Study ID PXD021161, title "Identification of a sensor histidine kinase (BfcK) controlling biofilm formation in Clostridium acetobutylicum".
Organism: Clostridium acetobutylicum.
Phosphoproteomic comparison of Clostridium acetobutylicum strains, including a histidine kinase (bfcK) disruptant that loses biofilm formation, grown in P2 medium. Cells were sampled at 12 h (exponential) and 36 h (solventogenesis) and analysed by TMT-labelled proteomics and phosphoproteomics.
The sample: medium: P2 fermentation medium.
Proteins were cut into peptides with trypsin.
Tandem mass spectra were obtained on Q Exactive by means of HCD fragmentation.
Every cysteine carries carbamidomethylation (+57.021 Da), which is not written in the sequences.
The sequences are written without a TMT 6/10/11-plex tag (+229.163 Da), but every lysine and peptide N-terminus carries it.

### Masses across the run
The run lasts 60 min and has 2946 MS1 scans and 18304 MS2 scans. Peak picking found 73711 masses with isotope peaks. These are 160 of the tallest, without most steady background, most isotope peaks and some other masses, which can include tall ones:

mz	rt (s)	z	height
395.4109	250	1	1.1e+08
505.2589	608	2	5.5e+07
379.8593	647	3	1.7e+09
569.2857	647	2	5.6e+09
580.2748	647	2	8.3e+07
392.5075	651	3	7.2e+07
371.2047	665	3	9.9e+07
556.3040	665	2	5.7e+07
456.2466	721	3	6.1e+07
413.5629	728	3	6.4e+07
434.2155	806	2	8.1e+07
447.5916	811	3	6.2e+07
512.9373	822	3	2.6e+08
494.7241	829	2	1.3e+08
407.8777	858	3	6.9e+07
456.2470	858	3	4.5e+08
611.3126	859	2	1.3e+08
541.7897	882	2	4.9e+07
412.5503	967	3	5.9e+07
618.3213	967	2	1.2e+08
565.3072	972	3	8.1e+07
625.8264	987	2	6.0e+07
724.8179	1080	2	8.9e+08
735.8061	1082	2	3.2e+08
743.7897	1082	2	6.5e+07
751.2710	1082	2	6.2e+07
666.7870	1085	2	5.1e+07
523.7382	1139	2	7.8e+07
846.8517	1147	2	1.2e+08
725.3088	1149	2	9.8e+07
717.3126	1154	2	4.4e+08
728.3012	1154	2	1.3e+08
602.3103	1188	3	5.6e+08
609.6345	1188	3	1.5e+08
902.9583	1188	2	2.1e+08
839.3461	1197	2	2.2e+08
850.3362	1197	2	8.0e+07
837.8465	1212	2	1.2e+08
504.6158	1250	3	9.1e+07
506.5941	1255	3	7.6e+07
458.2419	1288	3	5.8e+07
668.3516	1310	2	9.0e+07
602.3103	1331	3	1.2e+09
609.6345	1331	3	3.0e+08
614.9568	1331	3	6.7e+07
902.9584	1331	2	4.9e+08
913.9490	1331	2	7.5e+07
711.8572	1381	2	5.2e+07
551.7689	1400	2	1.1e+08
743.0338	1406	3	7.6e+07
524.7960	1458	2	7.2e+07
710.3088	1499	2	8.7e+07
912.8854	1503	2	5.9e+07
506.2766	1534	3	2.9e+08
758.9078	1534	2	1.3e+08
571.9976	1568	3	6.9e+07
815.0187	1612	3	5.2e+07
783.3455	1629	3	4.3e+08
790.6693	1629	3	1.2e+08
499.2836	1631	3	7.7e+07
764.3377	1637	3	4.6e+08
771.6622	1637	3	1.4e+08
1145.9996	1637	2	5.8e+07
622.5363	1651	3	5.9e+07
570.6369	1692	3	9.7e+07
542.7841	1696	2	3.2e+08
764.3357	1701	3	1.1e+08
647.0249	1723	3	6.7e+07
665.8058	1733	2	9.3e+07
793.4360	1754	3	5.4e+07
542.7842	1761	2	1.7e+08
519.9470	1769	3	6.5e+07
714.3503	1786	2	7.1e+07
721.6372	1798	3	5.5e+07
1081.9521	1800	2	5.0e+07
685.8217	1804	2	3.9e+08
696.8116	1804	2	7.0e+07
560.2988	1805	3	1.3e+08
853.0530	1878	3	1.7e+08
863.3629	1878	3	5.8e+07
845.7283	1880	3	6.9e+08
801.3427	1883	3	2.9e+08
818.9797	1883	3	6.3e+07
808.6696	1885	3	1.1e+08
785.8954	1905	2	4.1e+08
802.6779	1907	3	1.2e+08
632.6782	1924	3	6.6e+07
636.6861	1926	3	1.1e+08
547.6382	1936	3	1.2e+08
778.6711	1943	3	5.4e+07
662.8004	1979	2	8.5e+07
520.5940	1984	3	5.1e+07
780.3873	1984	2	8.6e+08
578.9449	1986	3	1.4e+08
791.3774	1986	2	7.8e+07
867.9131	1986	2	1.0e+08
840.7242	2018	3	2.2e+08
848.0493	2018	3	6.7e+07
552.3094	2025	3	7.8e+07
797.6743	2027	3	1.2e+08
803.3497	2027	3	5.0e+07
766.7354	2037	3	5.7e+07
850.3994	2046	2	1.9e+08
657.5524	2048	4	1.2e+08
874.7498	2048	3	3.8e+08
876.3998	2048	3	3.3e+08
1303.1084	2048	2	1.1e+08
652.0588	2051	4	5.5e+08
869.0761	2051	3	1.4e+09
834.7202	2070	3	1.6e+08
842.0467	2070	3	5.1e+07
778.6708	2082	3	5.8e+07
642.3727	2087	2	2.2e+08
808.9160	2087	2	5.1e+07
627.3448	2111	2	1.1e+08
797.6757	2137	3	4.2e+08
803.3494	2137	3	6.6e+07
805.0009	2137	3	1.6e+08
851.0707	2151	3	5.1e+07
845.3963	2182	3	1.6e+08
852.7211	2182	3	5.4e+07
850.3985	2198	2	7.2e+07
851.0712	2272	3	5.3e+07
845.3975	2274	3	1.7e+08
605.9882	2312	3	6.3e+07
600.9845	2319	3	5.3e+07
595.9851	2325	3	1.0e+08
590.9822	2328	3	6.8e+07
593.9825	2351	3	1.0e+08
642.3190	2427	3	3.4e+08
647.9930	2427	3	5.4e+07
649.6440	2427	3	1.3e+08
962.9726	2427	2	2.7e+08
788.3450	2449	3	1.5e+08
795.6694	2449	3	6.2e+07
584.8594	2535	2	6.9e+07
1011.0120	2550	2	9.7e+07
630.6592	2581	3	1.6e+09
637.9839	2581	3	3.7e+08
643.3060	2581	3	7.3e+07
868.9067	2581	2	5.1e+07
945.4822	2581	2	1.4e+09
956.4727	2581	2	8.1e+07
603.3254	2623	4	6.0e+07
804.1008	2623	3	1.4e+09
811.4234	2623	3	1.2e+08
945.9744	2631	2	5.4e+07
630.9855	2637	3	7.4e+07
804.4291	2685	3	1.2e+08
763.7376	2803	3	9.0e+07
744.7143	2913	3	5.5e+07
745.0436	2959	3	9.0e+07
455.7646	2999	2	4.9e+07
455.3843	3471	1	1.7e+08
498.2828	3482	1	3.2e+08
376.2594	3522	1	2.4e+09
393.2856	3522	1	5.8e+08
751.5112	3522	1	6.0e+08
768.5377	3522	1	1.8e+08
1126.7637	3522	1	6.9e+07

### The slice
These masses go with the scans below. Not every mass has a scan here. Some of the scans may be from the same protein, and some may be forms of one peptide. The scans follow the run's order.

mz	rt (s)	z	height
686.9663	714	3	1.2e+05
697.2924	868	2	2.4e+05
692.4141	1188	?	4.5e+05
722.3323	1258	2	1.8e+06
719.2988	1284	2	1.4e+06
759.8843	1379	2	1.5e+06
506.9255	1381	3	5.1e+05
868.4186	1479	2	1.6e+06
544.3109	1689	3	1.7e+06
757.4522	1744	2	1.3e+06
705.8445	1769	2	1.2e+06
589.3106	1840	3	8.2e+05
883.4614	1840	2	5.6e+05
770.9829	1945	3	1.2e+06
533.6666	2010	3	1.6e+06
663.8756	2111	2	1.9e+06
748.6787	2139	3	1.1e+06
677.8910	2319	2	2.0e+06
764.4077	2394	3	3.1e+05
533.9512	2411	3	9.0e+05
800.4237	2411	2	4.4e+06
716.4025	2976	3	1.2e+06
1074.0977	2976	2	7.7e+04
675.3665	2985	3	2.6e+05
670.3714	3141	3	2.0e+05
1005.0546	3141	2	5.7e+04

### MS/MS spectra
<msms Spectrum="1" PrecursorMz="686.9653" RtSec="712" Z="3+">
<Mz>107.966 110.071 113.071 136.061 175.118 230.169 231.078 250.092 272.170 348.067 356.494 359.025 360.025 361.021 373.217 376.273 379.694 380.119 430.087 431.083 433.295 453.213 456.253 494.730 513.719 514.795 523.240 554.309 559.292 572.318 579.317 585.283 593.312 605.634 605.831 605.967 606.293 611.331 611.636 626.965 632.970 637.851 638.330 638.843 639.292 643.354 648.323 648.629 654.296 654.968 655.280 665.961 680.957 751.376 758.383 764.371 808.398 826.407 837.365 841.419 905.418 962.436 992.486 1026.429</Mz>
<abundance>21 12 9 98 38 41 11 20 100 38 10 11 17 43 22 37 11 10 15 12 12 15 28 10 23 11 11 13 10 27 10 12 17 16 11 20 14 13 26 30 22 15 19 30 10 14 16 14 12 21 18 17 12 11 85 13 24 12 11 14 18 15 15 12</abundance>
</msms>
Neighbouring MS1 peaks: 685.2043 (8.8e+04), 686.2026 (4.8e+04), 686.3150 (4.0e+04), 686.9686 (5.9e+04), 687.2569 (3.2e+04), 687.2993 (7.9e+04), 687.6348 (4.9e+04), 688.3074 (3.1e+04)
Ranking: {"GPSTADM[+15.9949]M[+15.9949]TGGTHT[+79.9663]TPR": "75%", "GPSTADM[+15.9949]M[+15.9949]TGGTHTT[+79.9663]PR": "15%"}
Fragment matches under the best match: 110.07 H immonium | 175.12 y(1) | 230.17 tag ion | 272.17 y(2) | 373.22 y(3) | 380.12 int(T[+79.9663]TP) | 456.25 y(4)-H3PO4 | 554.31 b(4)-H2O | 572.32 b(4) | 593.31 y(5)-H3PO4 | 643.35 b(5) | 654.30 parent-H3PO4+++ | 680.96 parent-H2O+++ | 751.38 y(7)-H3PO4 | 758.38 b(6) | 808.40 y(8)-H3PO4 | 841.42 b(7)-CH4SO | 905.42 b(7)

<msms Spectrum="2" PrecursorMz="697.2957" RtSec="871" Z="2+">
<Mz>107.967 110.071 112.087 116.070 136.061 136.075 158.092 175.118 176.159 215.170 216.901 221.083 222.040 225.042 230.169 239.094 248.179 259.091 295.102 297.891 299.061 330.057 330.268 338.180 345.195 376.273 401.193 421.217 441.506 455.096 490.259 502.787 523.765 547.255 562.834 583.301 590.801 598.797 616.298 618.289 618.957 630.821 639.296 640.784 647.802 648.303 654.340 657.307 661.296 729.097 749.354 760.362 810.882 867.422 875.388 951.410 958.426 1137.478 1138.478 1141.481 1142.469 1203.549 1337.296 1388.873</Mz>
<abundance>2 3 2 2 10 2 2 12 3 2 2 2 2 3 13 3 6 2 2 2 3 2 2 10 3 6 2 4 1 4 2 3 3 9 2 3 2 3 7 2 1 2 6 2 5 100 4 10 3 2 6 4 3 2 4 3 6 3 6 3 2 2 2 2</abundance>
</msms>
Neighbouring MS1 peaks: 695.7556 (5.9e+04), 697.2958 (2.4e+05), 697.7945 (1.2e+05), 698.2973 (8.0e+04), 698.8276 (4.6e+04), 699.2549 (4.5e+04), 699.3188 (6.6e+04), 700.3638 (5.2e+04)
Ranking: {"DSDGGVDT[+79.9663]YR": "99%"}
Fragment matches: 112.09 R-NH3 immonium | 136.08 Y immonium | 158.09 y(1)-NH3 | 175.12 y(1) | 230.17 tag ion | 338.18 y(2) | 345.20 b(1) | 421.22 y(3)-H3PO4 | 547.26 b(3) | 648.30 parent-H3PO4++ | 661.30 b(5) | 749.35 y(7)-H3PO4 | 760.36 b(6) | 875.39 b(7) | 951.41 y(9)-H3PO4 | 958.43 b(8)-H3PO4

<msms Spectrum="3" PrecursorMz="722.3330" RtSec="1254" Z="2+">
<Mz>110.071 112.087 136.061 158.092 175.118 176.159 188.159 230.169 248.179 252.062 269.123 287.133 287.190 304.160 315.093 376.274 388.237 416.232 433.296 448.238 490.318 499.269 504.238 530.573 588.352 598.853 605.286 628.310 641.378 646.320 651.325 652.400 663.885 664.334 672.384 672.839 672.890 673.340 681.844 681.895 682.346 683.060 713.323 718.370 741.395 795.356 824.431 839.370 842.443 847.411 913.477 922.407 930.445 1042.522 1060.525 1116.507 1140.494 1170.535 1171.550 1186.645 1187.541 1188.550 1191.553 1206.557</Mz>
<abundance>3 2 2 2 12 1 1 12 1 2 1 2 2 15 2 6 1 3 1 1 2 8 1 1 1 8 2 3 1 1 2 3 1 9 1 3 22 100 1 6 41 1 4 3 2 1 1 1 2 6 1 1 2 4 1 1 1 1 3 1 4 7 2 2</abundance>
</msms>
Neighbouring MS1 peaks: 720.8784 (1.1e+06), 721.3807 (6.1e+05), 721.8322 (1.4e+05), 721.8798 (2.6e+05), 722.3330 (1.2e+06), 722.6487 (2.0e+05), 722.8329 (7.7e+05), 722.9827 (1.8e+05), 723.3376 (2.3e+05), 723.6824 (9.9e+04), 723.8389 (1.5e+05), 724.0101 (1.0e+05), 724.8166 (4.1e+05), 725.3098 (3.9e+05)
Ranking: {"GET[+79.9663]ELTAEER": "99%"}
Fragment matches: 112.09 R-NH3 immonium | 158.09 y(1)-NH3 | 175.12 y(1) | 230.17 tag ion | 287.13 y(2)-NH3 | 287.19 b(1) | 304.16 y(2) | 388.24 a(2) | 416.23 b(2) | 499.27 b(3)-H3PO4 | 504.24 y(4) | 605.29 y(5) | 628.31 b(4)-H3PO4 | 673.34 parent-H3PO4++ | 713.32 parent-H2O++ | 718.37 y(6) | 741.40 b(5)-H3PO4 | 839.37 b(5) | 842.44 b(6)-H3PO4 | 847.41 y(7) | 913.48 b(7)-H3PO4 | 922.41 b(6)-H2O | 930.45 y(8)-H3PO4 | 1042.52 b(8)-H3PO4 | 1140.49 b(8)

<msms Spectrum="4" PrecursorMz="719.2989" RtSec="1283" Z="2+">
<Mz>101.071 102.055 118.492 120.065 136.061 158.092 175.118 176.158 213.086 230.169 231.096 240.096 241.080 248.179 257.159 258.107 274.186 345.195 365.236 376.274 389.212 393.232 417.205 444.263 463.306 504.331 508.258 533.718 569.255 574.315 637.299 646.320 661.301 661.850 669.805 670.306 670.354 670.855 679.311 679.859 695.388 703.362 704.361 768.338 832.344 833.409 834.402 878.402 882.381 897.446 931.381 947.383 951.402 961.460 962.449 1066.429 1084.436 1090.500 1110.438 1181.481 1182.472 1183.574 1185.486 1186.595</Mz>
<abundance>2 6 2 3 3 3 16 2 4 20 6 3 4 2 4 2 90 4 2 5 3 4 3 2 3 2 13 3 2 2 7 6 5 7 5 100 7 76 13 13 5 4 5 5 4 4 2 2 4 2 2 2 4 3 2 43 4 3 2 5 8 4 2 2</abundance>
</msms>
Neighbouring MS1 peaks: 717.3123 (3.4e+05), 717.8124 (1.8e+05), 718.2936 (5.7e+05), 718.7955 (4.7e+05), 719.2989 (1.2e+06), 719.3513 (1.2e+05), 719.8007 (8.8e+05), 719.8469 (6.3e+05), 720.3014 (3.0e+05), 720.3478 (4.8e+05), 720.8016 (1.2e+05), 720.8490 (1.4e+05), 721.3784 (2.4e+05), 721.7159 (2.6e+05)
Ranking: {"YDEMNS[+79.9663]DVR": "99%"}
Fragment matches: 102.06 E immonium | 158.09 y(1)-NH3 | 175.12 y(1) | 230.17 tag ion | 257.16 y(2)-NH3 | 274.19 y(2) | 365.24 a(1) | 389.21 y(3) | 393.23 b(1) | 508.26 b(2) | 637.30 b(3) | 670.31 parent-H3PO4++ | 768.34 b(4) | 882.38 b(5) | 947.38 y(8)-H3PO4 | 951.40 b(6)-H3PO4 | 1066.43 b(7)-H3PO4

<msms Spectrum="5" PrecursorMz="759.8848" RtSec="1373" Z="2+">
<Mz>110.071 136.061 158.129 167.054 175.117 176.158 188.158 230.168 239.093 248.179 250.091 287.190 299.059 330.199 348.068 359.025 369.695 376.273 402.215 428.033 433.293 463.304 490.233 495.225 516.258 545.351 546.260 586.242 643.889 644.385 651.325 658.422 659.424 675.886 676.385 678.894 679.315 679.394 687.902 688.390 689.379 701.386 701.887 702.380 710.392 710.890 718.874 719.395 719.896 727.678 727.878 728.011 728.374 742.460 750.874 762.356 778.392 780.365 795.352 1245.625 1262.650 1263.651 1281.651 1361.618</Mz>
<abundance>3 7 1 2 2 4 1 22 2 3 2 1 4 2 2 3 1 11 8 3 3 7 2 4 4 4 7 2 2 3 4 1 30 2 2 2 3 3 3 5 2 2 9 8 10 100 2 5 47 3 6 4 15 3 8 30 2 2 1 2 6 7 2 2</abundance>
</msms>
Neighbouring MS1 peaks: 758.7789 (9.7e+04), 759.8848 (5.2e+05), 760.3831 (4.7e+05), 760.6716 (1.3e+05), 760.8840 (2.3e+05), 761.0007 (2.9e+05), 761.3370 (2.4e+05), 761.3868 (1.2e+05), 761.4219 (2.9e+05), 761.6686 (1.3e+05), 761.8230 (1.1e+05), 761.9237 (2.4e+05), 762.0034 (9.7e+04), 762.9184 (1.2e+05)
Ranking: {"GDNYT[+79.9663]PVSK": "99%"}
Fragment matches: 230.17 tag ion | 287.19 b(1) | 376.27 y(1) | 402.22 b(2) | 463.30 y(2) | 516.26 b(3) | 651.33 a(4) | 659.42 y(4) | 679.32 b(4) | 710.89 parent-H3PO4++ | 742.46 y(5)-H3PO4 | 750.87 parent-H2O++ | 762.36 b(5)-H3PO4

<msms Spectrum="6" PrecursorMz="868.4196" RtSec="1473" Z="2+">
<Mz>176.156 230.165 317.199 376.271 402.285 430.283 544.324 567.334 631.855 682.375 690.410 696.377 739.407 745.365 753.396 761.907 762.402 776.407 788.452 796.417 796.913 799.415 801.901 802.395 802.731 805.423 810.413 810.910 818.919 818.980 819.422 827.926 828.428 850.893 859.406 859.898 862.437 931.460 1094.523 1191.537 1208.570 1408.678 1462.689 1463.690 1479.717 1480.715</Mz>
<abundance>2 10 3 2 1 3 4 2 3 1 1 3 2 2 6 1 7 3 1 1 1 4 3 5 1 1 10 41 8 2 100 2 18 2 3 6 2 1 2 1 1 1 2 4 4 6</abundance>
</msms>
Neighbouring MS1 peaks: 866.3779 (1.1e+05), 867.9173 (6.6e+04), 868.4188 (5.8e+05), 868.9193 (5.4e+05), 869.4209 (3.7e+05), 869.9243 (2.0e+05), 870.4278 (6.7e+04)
Ranking: {"SLNYS[+79.9663]KEENN": "99%"}
Fragment matches: 317.20 b(1) | 402.29 a(2) | 430.28 b(2) | 544.32 b(3) | 567.33 b(6)-H3PO4++ | 631.86 b(7)-H3PO4++ | 696.38 b(8)-H3PO4++ | 745.37 b(8)++ | 753.40 b(9)-H3PO4++ | 776.41 b(5)-H3PO4 | 819.42 parent-H3PO4++ | 859.41 parent-H2O++ | 859.90 parent-NH3++ | 862.44 y(5) | 931.46 y(6)-H3PO4 | 1094.52 y(7)-H3PO4 | 1208.57 y(8)-H3PO4

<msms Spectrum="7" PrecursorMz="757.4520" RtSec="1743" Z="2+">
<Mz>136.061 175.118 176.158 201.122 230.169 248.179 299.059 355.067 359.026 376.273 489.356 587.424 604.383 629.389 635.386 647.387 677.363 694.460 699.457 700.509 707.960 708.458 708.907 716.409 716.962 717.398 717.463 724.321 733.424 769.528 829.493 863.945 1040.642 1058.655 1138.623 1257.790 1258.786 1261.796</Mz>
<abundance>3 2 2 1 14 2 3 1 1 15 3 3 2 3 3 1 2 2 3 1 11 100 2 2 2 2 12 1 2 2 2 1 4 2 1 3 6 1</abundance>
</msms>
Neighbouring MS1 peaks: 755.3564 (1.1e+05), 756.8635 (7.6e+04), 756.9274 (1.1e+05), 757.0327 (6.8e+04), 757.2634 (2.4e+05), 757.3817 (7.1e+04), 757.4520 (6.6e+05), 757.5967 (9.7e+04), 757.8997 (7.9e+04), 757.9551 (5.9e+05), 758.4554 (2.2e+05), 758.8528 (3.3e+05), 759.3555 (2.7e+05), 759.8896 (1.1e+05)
Ranking: {"KIS[+79.9663]VGDK": "60%"}
Fragment matches: 230.17 tag ion | 376.27 y(1) | 587.42 b(1) | 647.39 y(4) | 700.51 b(2) | 708.46 parent-H3PO4++ | 716.41 y(5)-H3PO4 | 769.53 b(3)-H3PO4 | 829.49 y(6)-H3PO4 | 1040.64 b(6)-H3PO4 | 1138.62 b(6)

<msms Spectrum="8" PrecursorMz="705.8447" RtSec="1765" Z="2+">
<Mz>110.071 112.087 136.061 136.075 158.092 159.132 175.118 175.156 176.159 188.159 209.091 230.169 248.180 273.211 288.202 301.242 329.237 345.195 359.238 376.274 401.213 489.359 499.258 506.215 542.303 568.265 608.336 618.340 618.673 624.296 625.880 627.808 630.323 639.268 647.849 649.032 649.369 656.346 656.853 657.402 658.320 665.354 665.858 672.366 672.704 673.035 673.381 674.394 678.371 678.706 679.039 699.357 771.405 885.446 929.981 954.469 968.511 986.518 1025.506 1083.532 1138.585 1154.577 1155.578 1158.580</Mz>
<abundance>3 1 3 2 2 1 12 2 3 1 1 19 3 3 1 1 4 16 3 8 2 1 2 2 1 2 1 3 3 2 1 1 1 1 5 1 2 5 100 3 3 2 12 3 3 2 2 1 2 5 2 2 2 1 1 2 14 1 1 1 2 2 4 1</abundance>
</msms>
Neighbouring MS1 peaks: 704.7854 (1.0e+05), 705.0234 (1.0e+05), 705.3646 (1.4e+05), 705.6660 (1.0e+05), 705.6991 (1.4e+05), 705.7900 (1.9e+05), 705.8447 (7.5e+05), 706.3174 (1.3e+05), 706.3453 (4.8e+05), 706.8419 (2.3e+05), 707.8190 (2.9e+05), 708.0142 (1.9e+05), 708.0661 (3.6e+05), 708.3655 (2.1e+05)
Ranking: {"DPSEINS[+79.9663]ALR": "99%"}
Fragment matches: 112.09 R-NH3 immonium | 158.09 y(1)-NH3 | 175.12 y(1) | 230.17 tag ion | 288.20 y(2) | 345.20 b(1) | 359.24 y(3) | 542.30 y(5)-H3PO4 | 630.32 a(4) | 656.85 parent-H3PO4++ | 658.32 b(4) | 771.41 b(5) | 885.45 b(6) | 954.47 b(7)-H3PO4 | 968.51 y(9)-H3PO4 | 1025.51 b(8)-H3PO4 | 1138.59 b(9)-H3PO4

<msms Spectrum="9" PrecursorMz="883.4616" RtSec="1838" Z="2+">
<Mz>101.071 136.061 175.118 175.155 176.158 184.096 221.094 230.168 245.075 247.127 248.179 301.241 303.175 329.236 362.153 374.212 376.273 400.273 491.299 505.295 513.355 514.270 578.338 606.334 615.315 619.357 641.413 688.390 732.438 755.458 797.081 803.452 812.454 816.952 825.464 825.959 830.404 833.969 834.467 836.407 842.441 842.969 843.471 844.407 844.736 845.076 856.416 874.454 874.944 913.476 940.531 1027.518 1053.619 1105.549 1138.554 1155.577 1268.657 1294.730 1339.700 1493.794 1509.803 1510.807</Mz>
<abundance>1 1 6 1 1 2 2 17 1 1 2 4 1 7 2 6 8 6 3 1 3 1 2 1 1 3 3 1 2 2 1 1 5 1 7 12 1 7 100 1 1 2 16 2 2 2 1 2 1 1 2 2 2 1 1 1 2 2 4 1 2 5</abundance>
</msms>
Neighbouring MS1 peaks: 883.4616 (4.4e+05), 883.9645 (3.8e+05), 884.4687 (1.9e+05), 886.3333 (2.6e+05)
Ranking: {"VALQNANLTGT[+79.9663]AQR": "95%", "VALQNANLT[+79.9663]GTAQR": "5%"}
Fragment matches under the best match: 101.07 Q immonium | 175.12 y(1) | 230.17 tag ion | 301.24 a(1) | 303.18 y(2) | 329.24 b(1) | 374.21 y(3) | 400.27 b(2) | 513.36 b(3) | 514.27 y(5)-H3PO4 | 615.32 y(6)-H3PO4 | 641.41 b(4) | 755.46 b(5) | 834.47 parent-H3PO4++ | 842.44 y(8)-H3PO4 | 874.45 parent-H2O++ | 874.94 parent-NH3++ | 913.48 y(9)-H3PO4 | 940.53 b(7) | 1027.52 y(10)-H3PO4 | 1053.62 b(8) | 1155.58 y(11)-H3PO4 | 1268.66 y(12)-H3PO4 | 1294.73 b(11)-H3PO4 | 1339.70 y(13)-H3PO4

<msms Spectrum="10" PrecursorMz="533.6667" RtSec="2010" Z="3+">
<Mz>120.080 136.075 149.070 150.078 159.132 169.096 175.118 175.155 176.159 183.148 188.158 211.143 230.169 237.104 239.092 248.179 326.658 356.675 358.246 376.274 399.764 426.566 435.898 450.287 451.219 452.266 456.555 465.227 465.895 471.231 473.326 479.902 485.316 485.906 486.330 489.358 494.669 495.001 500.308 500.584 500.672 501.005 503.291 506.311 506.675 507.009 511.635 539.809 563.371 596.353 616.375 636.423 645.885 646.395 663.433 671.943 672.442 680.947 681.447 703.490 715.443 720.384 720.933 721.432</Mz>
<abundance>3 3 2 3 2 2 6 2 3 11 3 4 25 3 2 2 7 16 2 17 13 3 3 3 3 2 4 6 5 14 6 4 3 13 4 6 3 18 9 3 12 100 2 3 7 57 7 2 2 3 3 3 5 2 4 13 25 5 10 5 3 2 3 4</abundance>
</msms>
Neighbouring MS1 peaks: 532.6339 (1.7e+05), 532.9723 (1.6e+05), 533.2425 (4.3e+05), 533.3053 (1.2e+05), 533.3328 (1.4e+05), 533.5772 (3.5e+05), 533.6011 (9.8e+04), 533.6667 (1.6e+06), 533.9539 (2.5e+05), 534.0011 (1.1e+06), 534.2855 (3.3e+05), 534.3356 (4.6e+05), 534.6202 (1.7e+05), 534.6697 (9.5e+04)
Ranking: {"AGKT[+79.9663]TLLK": "75%"}
Fragment matches: 230.17 tag ion | 358.25 b(3)++ | 376.27 y(1) | 399.76 b(4)-H3PO4++ | 450.29 b(5)-H3PO4++ | 489.36 y(2) | 501.01 parent-H3PO4+++ | 563.37 b(7)-H3PO4++ | 703.49 y(4)

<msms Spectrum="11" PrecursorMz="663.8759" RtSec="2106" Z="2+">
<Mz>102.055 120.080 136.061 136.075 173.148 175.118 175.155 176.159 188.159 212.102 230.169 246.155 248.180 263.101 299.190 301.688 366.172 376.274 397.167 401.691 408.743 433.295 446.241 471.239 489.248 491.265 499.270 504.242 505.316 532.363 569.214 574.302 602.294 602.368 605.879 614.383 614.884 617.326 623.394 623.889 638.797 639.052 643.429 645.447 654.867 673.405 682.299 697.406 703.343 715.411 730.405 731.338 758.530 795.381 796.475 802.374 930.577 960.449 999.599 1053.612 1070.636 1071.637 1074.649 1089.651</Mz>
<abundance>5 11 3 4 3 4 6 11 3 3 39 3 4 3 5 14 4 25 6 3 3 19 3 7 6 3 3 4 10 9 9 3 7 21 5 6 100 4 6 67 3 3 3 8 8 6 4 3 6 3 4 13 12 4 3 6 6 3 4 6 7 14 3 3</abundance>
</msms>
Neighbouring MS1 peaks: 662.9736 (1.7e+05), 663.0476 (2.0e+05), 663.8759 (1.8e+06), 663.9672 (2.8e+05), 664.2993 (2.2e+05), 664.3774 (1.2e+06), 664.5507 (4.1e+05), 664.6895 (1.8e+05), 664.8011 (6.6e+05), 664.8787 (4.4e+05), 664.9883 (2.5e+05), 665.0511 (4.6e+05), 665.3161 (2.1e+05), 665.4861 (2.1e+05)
Ranking: {"S[+79.9663]GDILVGK": "99%"}
Fragment matches: 230.17 tag ion | 376.27 y(1) | 397.17 b(1) | 433.30 y(2) | 471.24 b(3)-H3PO4 | 532.36 y(3) | 569.21 b(3) | 614.88 parent-H3PO4++ | 645.45 y(4) | 654.87 parent-H2O++ | 682.30 b(4) | 697.41 b(5)-H3PO4 | 758.53 y(5) | 795.38 b(5) | 796.48 b(6)-H3PO4 | 930.58 y(7)

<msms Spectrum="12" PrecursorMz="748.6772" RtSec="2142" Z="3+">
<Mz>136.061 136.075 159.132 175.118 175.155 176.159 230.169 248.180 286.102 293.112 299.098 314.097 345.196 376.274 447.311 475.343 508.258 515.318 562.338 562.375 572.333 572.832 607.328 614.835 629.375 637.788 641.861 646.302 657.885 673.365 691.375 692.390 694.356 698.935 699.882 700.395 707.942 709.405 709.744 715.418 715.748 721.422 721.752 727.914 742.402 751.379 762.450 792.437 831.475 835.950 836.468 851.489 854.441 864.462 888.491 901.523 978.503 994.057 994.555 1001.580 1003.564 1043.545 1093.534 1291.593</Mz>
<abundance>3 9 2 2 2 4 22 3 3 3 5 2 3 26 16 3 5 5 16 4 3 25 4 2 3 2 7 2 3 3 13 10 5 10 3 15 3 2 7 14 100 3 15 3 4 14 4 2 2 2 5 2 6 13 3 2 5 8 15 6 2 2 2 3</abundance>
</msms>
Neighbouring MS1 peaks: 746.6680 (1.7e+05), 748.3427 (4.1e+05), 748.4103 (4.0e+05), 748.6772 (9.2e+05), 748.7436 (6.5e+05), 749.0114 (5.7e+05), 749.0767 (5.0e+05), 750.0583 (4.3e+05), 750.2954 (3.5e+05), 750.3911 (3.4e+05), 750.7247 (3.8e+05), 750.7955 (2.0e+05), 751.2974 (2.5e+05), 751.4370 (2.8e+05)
Ranking: {"YDVSGINDS[+79.9663]EYEDAK as its M+1 isotope": "99%"}
Fragment matches: 136.08 Y immonium | 230.17 tag ion | 376.27 y(1) | 447.31 y(2) | 508.26 b(2) | 562.34 y(3) | 607.33 b(3) | 673.37 y(4)-H2O | 691.38 y(4) | 694.36 b(4) | 751.38 b(5) | 836.47 a(6) | 854.44 y(5) | 864.46 b(6) | 978.50 b(7) | 1093.53 b(8) | 1291.59 b(10)-H3PO4

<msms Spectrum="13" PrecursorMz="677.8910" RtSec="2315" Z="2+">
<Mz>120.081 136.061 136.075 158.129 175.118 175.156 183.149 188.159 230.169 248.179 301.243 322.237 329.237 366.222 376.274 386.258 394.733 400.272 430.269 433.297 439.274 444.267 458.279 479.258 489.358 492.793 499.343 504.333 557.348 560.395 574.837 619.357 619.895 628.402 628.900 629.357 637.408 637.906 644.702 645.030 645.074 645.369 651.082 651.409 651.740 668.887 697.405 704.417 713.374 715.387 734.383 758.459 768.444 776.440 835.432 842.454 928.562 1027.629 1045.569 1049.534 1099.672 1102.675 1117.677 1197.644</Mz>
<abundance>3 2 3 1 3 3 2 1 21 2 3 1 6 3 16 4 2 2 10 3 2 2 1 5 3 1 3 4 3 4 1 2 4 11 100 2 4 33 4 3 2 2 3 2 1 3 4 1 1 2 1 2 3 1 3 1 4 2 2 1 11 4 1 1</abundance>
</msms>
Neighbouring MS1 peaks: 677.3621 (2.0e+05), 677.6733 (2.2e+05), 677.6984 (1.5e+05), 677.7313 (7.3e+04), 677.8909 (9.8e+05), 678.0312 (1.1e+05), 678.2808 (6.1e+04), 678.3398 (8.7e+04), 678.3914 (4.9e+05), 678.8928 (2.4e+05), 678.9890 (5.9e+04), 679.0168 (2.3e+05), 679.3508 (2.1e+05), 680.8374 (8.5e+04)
Ranking: {"VGLES[+79.9663]AIK": "80%"}
Fragment matches: 230.17 tag ion | 301.24 a(1) | 329.24 b(1) | 376.27 y(1) | 386.26 b(2) | 489.36 y(2) | 499.34 b(3) | 560.40 y(3) | 628.90 parent-H3PO4++ | 668.89 parent-H2O++ | 697.41 b(5)-H3PO4 | 758.46 y(5)-H3PO4 | 768.44 b(6)-H3PO4 | 928.56 y(7)-H3PO4

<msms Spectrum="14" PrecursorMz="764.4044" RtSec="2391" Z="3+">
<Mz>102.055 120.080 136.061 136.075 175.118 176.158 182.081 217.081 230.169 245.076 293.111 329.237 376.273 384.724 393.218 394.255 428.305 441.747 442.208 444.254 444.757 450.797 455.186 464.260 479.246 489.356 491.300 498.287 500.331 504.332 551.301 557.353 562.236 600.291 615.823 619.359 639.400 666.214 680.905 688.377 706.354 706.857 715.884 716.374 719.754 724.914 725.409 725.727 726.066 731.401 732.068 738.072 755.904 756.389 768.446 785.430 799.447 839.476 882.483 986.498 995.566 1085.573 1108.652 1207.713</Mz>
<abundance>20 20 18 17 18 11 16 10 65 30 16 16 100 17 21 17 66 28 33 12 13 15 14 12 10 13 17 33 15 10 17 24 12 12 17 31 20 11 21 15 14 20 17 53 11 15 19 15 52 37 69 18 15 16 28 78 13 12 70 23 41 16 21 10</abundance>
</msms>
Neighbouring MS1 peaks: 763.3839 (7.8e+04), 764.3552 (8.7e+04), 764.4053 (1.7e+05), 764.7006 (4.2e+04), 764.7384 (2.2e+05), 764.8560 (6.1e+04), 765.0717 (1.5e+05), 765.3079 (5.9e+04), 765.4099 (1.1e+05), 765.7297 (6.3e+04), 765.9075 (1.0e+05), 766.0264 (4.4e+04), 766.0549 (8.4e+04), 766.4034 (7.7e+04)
Ranking: {"VVPNENIIVSNPS[+79.9663]NEK": "99%"}
Fragment matches: 102.06 E immonium | 230.17 tag ion | 329.24 b(1) | 376.27 y(1) | 393.22 y(5)-H3PO4++ | 428.31 b(2) | 442.21 y(5)++ | 455.19 int(PNEN) | 619.36 y(3) | 639.40 b(4) | 688.38 y(4)-H3PO4 | 768.45 b(5) | 785.43 y(5)-H3PO4 | 882.48 b(6) | 986.50 y(7)-H3PO4 | 995.57 b(7) | 1085.57 y(8)-H3PO4 | 1108.65 b(8) | 1207.71 b(9)

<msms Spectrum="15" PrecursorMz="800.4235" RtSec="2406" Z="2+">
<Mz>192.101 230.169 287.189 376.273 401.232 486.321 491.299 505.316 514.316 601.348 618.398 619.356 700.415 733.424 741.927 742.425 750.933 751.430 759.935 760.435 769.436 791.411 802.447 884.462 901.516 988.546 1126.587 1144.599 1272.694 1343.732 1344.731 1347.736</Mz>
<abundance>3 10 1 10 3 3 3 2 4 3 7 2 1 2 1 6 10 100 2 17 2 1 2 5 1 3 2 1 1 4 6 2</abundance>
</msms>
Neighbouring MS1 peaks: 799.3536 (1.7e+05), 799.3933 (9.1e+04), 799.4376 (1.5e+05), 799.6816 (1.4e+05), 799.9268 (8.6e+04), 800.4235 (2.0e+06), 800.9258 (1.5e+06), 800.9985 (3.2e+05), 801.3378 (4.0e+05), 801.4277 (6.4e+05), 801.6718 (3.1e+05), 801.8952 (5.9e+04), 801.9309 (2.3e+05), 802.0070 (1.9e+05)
Ranking: {"GNISVS[+79.9663]DLEK": "99%"}
Fragment matches: 230.17 tag ion | 287.19 b(1) | 376.27 y(1) | 401.23 b(2) | 486.32 a(3) | 505.32 y(2) | 514.32 b(3) | 601.35 b(4) | 618.40 y(3) | 700.42 b(5) | 733.42 y(4) | 751.43 parent-H3PO4++ | 769.44 b(6)-H3PO4 | 791.41 parent-H2O++ | 802.45 y(5)-H3PO4 | 884.46 b(7)-H3PO4 | 901.52 y(6)-H3PO4 | 988.55 y(7)-H3PO4 | 1126.59 b(9)-H3PO4

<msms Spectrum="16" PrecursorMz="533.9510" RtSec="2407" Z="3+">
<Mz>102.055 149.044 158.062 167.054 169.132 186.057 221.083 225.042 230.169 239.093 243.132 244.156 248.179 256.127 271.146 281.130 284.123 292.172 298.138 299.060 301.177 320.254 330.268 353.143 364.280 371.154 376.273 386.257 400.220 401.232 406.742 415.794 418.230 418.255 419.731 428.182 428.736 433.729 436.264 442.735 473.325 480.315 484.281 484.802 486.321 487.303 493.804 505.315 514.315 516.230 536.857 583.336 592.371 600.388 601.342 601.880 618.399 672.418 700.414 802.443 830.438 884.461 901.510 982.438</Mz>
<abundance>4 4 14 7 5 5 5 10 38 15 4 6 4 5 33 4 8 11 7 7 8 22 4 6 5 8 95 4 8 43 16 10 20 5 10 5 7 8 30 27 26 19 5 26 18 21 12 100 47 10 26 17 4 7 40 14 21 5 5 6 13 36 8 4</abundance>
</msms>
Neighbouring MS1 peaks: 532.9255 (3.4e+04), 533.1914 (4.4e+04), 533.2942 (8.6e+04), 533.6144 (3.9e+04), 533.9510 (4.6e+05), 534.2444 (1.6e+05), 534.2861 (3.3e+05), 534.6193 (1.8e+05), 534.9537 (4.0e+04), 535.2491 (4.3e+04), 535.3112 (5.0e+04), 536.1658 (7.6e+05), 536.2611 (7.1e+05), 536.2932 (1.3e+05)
Same neutral mass as scan 15, at another charge and at about the same time. Shared peaks include scan 15's b(2), b(3), b(4), b(5), y(1), y(2) and y(3).
Ranking: {"GNISVS[+79.9663]DLEK": "99%"}
Fragment matches: 102.06 E immonium | 230.17 tag ion | 243.13 int(LE) | 244.16 y(2)-H2O++ | 376.27 y(1) | 401.23 b(2) | 486.32 a(3) | 487.30 y(2)-H2O | 505.32 y(2) | 514.32 b(3) | 583.34 b(4)-H2O | 600.39 y(3)-H2O | 601.34 b(4) | 618.40 y(3) | 672.42 a(5) | 700.41 b(5) | 802.44 y(5)-H3PO4 | 884.46 b(7)-H3PO4 | 901.51 y(6)-H3PO4 | 982.44 b(7)

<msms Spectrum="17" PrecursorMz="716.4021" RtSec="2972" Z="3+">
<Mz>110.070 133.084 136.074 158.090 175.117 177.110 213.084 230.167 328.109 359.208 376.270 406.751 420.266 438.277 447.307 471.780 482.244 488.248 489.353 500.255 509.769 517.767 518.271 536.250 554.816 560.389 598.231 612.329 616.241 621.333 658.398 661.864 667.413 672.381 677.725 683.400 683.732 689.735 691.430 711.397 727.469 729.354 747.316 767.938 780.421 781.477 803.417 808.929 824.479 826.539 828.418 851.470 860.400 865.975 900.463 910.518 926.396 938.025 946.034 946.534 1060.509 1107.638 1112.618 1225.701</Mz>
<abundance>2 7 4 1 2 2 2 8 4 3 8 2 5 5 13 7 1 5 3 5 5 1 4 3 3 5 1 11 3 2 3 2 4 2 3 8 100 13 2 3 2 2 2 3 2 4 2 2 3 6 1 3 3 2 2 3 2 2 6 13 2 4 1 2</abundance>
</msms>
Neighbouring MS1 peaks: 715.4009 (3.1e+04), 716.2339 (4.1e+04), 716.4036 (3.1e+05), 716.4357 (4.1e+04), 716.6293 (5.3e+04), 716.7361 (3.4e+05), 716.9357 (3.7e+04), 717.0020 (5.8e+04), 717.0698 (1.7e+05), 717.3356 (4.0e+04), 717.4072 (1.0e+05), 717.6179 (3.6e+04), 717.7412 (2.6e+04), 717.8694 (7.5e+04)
Ranking: {"EEPKPS[+79.9663]DVVILLGGR": "99%"}
Fragment matches: 158.09 y(1)-NH3 | 175.12 y(1) | 230.17 tag ion | 359.21 b(1) | 471.78 b(4)++ | 488.25 b(2) | 554.82 b(6)-H3PO4++ | 612.33 b(7)-H3PO4++ | 661.86 b(8)-H3PO4++ | 683.73 parent-H3PO4+++ | 711.40 b(9)-H3PO4++ | 727.47 y(7) | 767.94 b(10)-H3PO4++ | 781.48 y(13)-H3PO4++ | 824.48 b(11)-H3PO4++ | 826.54 y(8) | 1107.64 y(11)-H3PO4

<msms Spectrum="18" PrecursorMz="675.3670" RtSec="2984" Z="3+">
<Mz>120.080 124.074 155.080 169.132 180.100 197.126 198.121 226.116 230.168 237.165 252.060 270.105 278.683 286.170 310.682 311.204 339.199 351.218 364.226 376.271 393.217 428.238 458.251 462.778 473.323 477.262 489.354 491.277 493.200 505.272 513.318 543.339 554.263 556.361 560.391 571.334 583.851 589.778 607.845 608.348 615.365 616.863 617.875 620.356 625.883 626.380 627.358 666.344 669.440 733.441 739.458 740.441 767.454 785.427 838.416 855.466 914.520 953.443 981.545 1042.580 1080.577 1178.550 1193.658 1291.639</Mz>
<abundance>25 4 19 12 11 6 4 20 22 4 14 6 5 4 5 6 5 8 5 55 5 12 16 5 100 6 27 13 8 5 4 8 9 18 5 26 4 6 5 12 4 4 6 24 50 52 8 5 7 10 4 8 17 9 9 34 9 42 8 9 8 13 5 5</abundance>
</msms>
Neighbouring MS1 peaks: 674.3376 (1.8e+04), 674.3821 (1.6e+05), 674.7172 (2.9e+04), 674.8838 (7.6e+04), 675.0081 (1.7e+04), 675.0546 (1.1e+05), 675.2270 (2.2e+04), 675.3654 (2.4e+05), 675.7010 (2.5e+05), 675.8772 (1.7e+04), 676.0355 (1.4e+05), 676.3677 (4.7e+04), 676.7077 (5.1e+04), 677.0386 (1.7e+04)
Ranking: {"TLS[+79.9663]GGLDPGALIM[+15.9949]PK": "65%", "T[+79.9663]LSGGLDPGALIM[+15.9949]PK": "35%"}
Fragment matches under the best match: 226.12 int(PGA) | 230.17 tag ion | 237.17 y(2)++ | 270.11 int(DPG) | 278.68 y(3)-CH4SO++ | 310.68 y(3)++ | 339.20 int(PGAL) | 376.27 y(1) | 473.32 y(2) | 513.32 b(3)-H3PO4 | 556.36 y(3)-CH4SO | 620.36 y(3) | 627.36 b(5)-H3PO4 | 669.44 y(4)-CH4SO | 733.44 y(4) | 740.44 b(6)-H3PO4 | 838.42 b(6) | 855.47 b(7)-H3PO4 | 953.44 b(7) | 1080.58 b(10)-H3PO4 | 1178.55 b(10) | 1193.66 b(11)-H3PO4 | 1291.64 b(11)

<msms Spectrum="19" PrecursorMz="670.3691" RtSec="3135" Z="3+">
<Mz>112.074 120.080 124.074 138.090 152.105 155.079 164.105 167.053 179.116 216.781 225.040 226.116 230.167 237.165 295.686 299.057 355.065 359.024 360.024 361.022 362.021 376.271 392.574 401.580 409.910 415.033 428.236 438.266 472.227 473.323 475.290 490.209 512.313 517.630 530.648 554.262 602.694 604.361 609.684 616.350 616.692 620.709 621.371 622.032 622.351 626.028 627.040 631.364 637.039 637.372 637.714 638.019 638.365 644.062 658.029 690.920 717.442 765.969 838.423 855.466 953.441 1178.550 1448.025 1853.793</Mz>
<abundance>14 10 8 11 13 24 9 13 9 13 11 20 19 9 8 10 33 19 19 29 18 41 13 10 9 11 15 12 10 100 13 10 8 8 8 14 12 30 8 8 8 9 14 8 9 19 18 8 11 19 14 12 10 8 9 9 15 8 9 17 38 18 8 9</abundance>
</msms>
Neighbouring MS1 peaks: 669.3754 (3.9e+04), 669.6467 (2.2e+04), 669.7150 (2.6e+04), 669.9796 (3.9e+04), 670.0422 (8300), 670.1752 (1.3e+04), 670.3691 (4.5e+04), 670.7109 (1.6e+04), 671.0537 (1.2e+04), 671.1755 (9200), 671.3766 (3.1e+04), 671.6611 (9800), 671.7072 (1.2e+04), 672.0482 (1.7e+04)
Ranking: {"TLS[+79.9663]GGLDPGALIMPK as its M+1 isotope": "65%", "T[+79.9663]LSGGLDPGALIMPK as its M+1 isotope": "25%"}
Fragment matches under the best match: 226.12 int(PGA) | 230.17 tag ion | 237.17 y(2)++ | 376.27 y(1) | 473.32 y(2) | 604.36 y(3) | 637.37 parent-H3PO4+++ | 717.44 y(4) | 838.42 b(6) | 855.47 b(7)-H3PO4 | 953.44 b(7) | 1178.55 b(10)

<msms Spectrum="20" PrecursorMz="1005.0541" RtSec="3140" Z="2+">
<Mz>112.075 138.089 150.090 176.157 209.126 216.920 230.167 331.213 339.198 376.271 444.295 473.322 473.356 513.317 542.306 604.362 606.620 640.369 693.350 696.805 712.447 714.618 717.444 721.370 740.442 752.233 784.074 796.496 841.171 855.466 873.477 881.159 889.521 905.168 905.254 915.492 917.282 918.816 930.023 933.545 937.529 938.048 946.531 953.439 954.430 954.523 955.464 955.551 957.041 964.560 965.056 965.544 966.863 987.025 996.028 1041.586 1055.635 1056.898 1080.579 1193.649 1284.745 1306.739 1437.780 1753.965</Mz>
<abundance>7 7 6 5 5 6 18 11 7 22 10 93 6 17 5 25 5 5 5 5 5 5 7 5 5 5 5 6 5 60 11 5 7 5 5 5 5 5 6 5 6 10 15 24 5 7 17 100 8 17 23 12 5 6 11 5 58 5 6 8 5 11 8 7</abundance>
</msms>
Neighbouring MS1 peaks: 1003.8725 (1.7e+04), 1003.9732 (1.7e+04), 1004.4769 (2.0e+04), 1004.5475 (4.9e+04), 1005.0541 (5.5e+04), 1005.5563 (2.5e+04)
Ranking: {"TLS[+79.9663]GGLDPGALIMPK as its M+1 isotope": "99%"}
Fragment matches: 230.17 tag ion | 331.21 b(1) | 339.20 int(PGAL) | 376.27 y(1) | 444.30 b(2) | 473.32 y(2) | 513.32 b(3)-H3PO4 | 604.36 y(3) | 717.44 y(4) | 740.44 b(6)-H3PO4 | 855.47 b(7)-H3PO4 | 953.44 b(7) | 955.55 parent-H3PO4++ | 996.03 parent-NH3++ | 1055.64 y(8) | 1080.58 b(10)-H3PO4 | 1193.65 b(11)-H3PO4 | 1306.74 b(12)-H3PO4 | 1437.78 b(13)-H3PO4

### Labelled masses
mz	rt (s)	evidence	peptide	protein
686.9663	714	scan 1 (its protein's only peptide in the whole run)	GPSTADM[+15.9949]M[+15.9949]TGGTHT[+79.9663]TPR (site uncertain)	bglA (rests on one peptide)
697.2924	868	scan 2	DSDGGVDT[+79.9663]YR	rpoB
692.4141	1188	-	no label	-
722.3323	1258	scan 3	GET[+79.9663]ELTAEER	rpoB
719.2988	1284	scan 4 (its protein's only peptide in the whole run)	YDEMNS[+79.9663]DVR	Pyridoxal phosphate homeostasis protein (Q97H92) (rests on one peptide)
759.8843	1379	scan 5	GDNYT[+79.9663]PVSK	Spore cortex-lytic enzyme, pre-pro-form (Diverged form of N-acetylmuramyl-L-alanine amidase) peptidoglycan-binding domain (Q97E72)
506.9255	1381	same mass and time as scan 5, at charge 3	GDNYT[+79.9663]PVSK	Spore cortex-lytic enzyme, pre-pro-form (Diverged form of N-acetylmuramyl-L-alanine amidase) peptidoglycan-binding domain (Q97E72)
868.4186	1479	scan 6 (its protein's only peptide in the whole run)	SLNYS[+79.9663]KEENN	DUF1858 domain-containing protein (Q97D88) (rests on one peptide)
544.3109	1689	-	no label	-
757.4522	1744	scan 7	KIS[+79.9663]VGDK (uncertain)	rpoB, if the peptide is right
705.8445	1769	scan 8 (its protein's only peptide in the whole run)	DPSEINS[+79.9663]ALR	lonB (rests on one peptide)
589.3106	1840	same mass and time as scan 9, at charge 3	VALQNANLTGT[+79.9663]AQR (site uncertain)	Spore cortex-lytic enzyme, pre-pro-form (Diverged form of N-acetylmuramyl-L-alanine amidase) peptidoglycan-binding domain (Q97E72)
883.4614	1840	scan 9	VALQNANLTGT[+79.9663]AQR (site uncertain)	Spore cortex-lytic enzyme, pre-pro-form (Diverged form of N-acetylmuramyl-L-alanine amidase) peptidoglycan-binding domain (Q97E72)
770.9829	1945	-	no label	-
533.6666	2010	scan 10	AGKT[+79.9663]TLLK (uncertain)	rho, if the peptide is right
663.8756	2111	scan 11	S[+79.9663]GDILVGK	rpoB
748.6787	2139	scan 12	YDVSGINDS[+79.9663]EYEDAK as its M+1 isotope	purQ/purL
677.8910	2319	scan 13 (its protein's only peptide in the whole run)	VGLES[+79.9663]AIK (uncertain)	Methyl-accepting chemotaxis-like protein (Chemotaxis sensory transducer) (Q97IP0), if the peptide is right (rests on one peptide)
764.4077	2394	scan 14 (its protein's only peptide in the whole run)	VVPNENIIVSNPS[+79.9663]NEK	proC (rests on one peptide)
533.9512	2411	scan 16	GNISVS[+79.9663]DLEK	purQ/purL
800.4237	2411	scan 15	GNISVS[+79.9663]DLEK	purQ/purL
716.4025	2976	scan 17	EEPKPS[+79.9663]DVVILLGGR	purQ/purL
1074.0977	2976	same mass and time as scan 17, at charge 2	EEPKPS[+79.9663]DVVILLGGR	purQ/purL
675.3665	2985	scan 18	TLS[+79.9663]GGLDPGALIM[+15.9949]PK (site uncertain)	rho
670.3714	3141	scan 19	TLS[+79.9663]GGLDPGALIMPK as its M+1 isotope (site uncertain)	rho
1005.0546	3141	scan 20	TLS[+79.9663]GGLDPGALIMPK as its M+1 isotope	rho

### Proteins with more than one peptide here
- Scans 2, 3 and 11: 3 peptides of DNA-directed RNA polymerase subunit beta (rpoB, Q97EG9). These scans cover residues 715-724, 851-858 and 863-872 of its 1241 residues. Scan 7 may belong here too.
- Scans 5 and 9: 2 peptides of Spore cortex-lytic enzyme, pre-pro-form (Diverged form of N-acetylmuramyl-L-alanine amidase) peptidoglycan-binding domain (CA_C3244, Q97E72). These scans cover residues 13-21 and 96-109 of its 437 residues.
- Scans 12, 15, 16 and 17: 3 peptides of Phosphoribosylformylglycinamidine (FGAM) synthase (purQ/purL, Q97II6). These scans cover residues 45-59, 126-135 and 439-453 of its 1255 residues.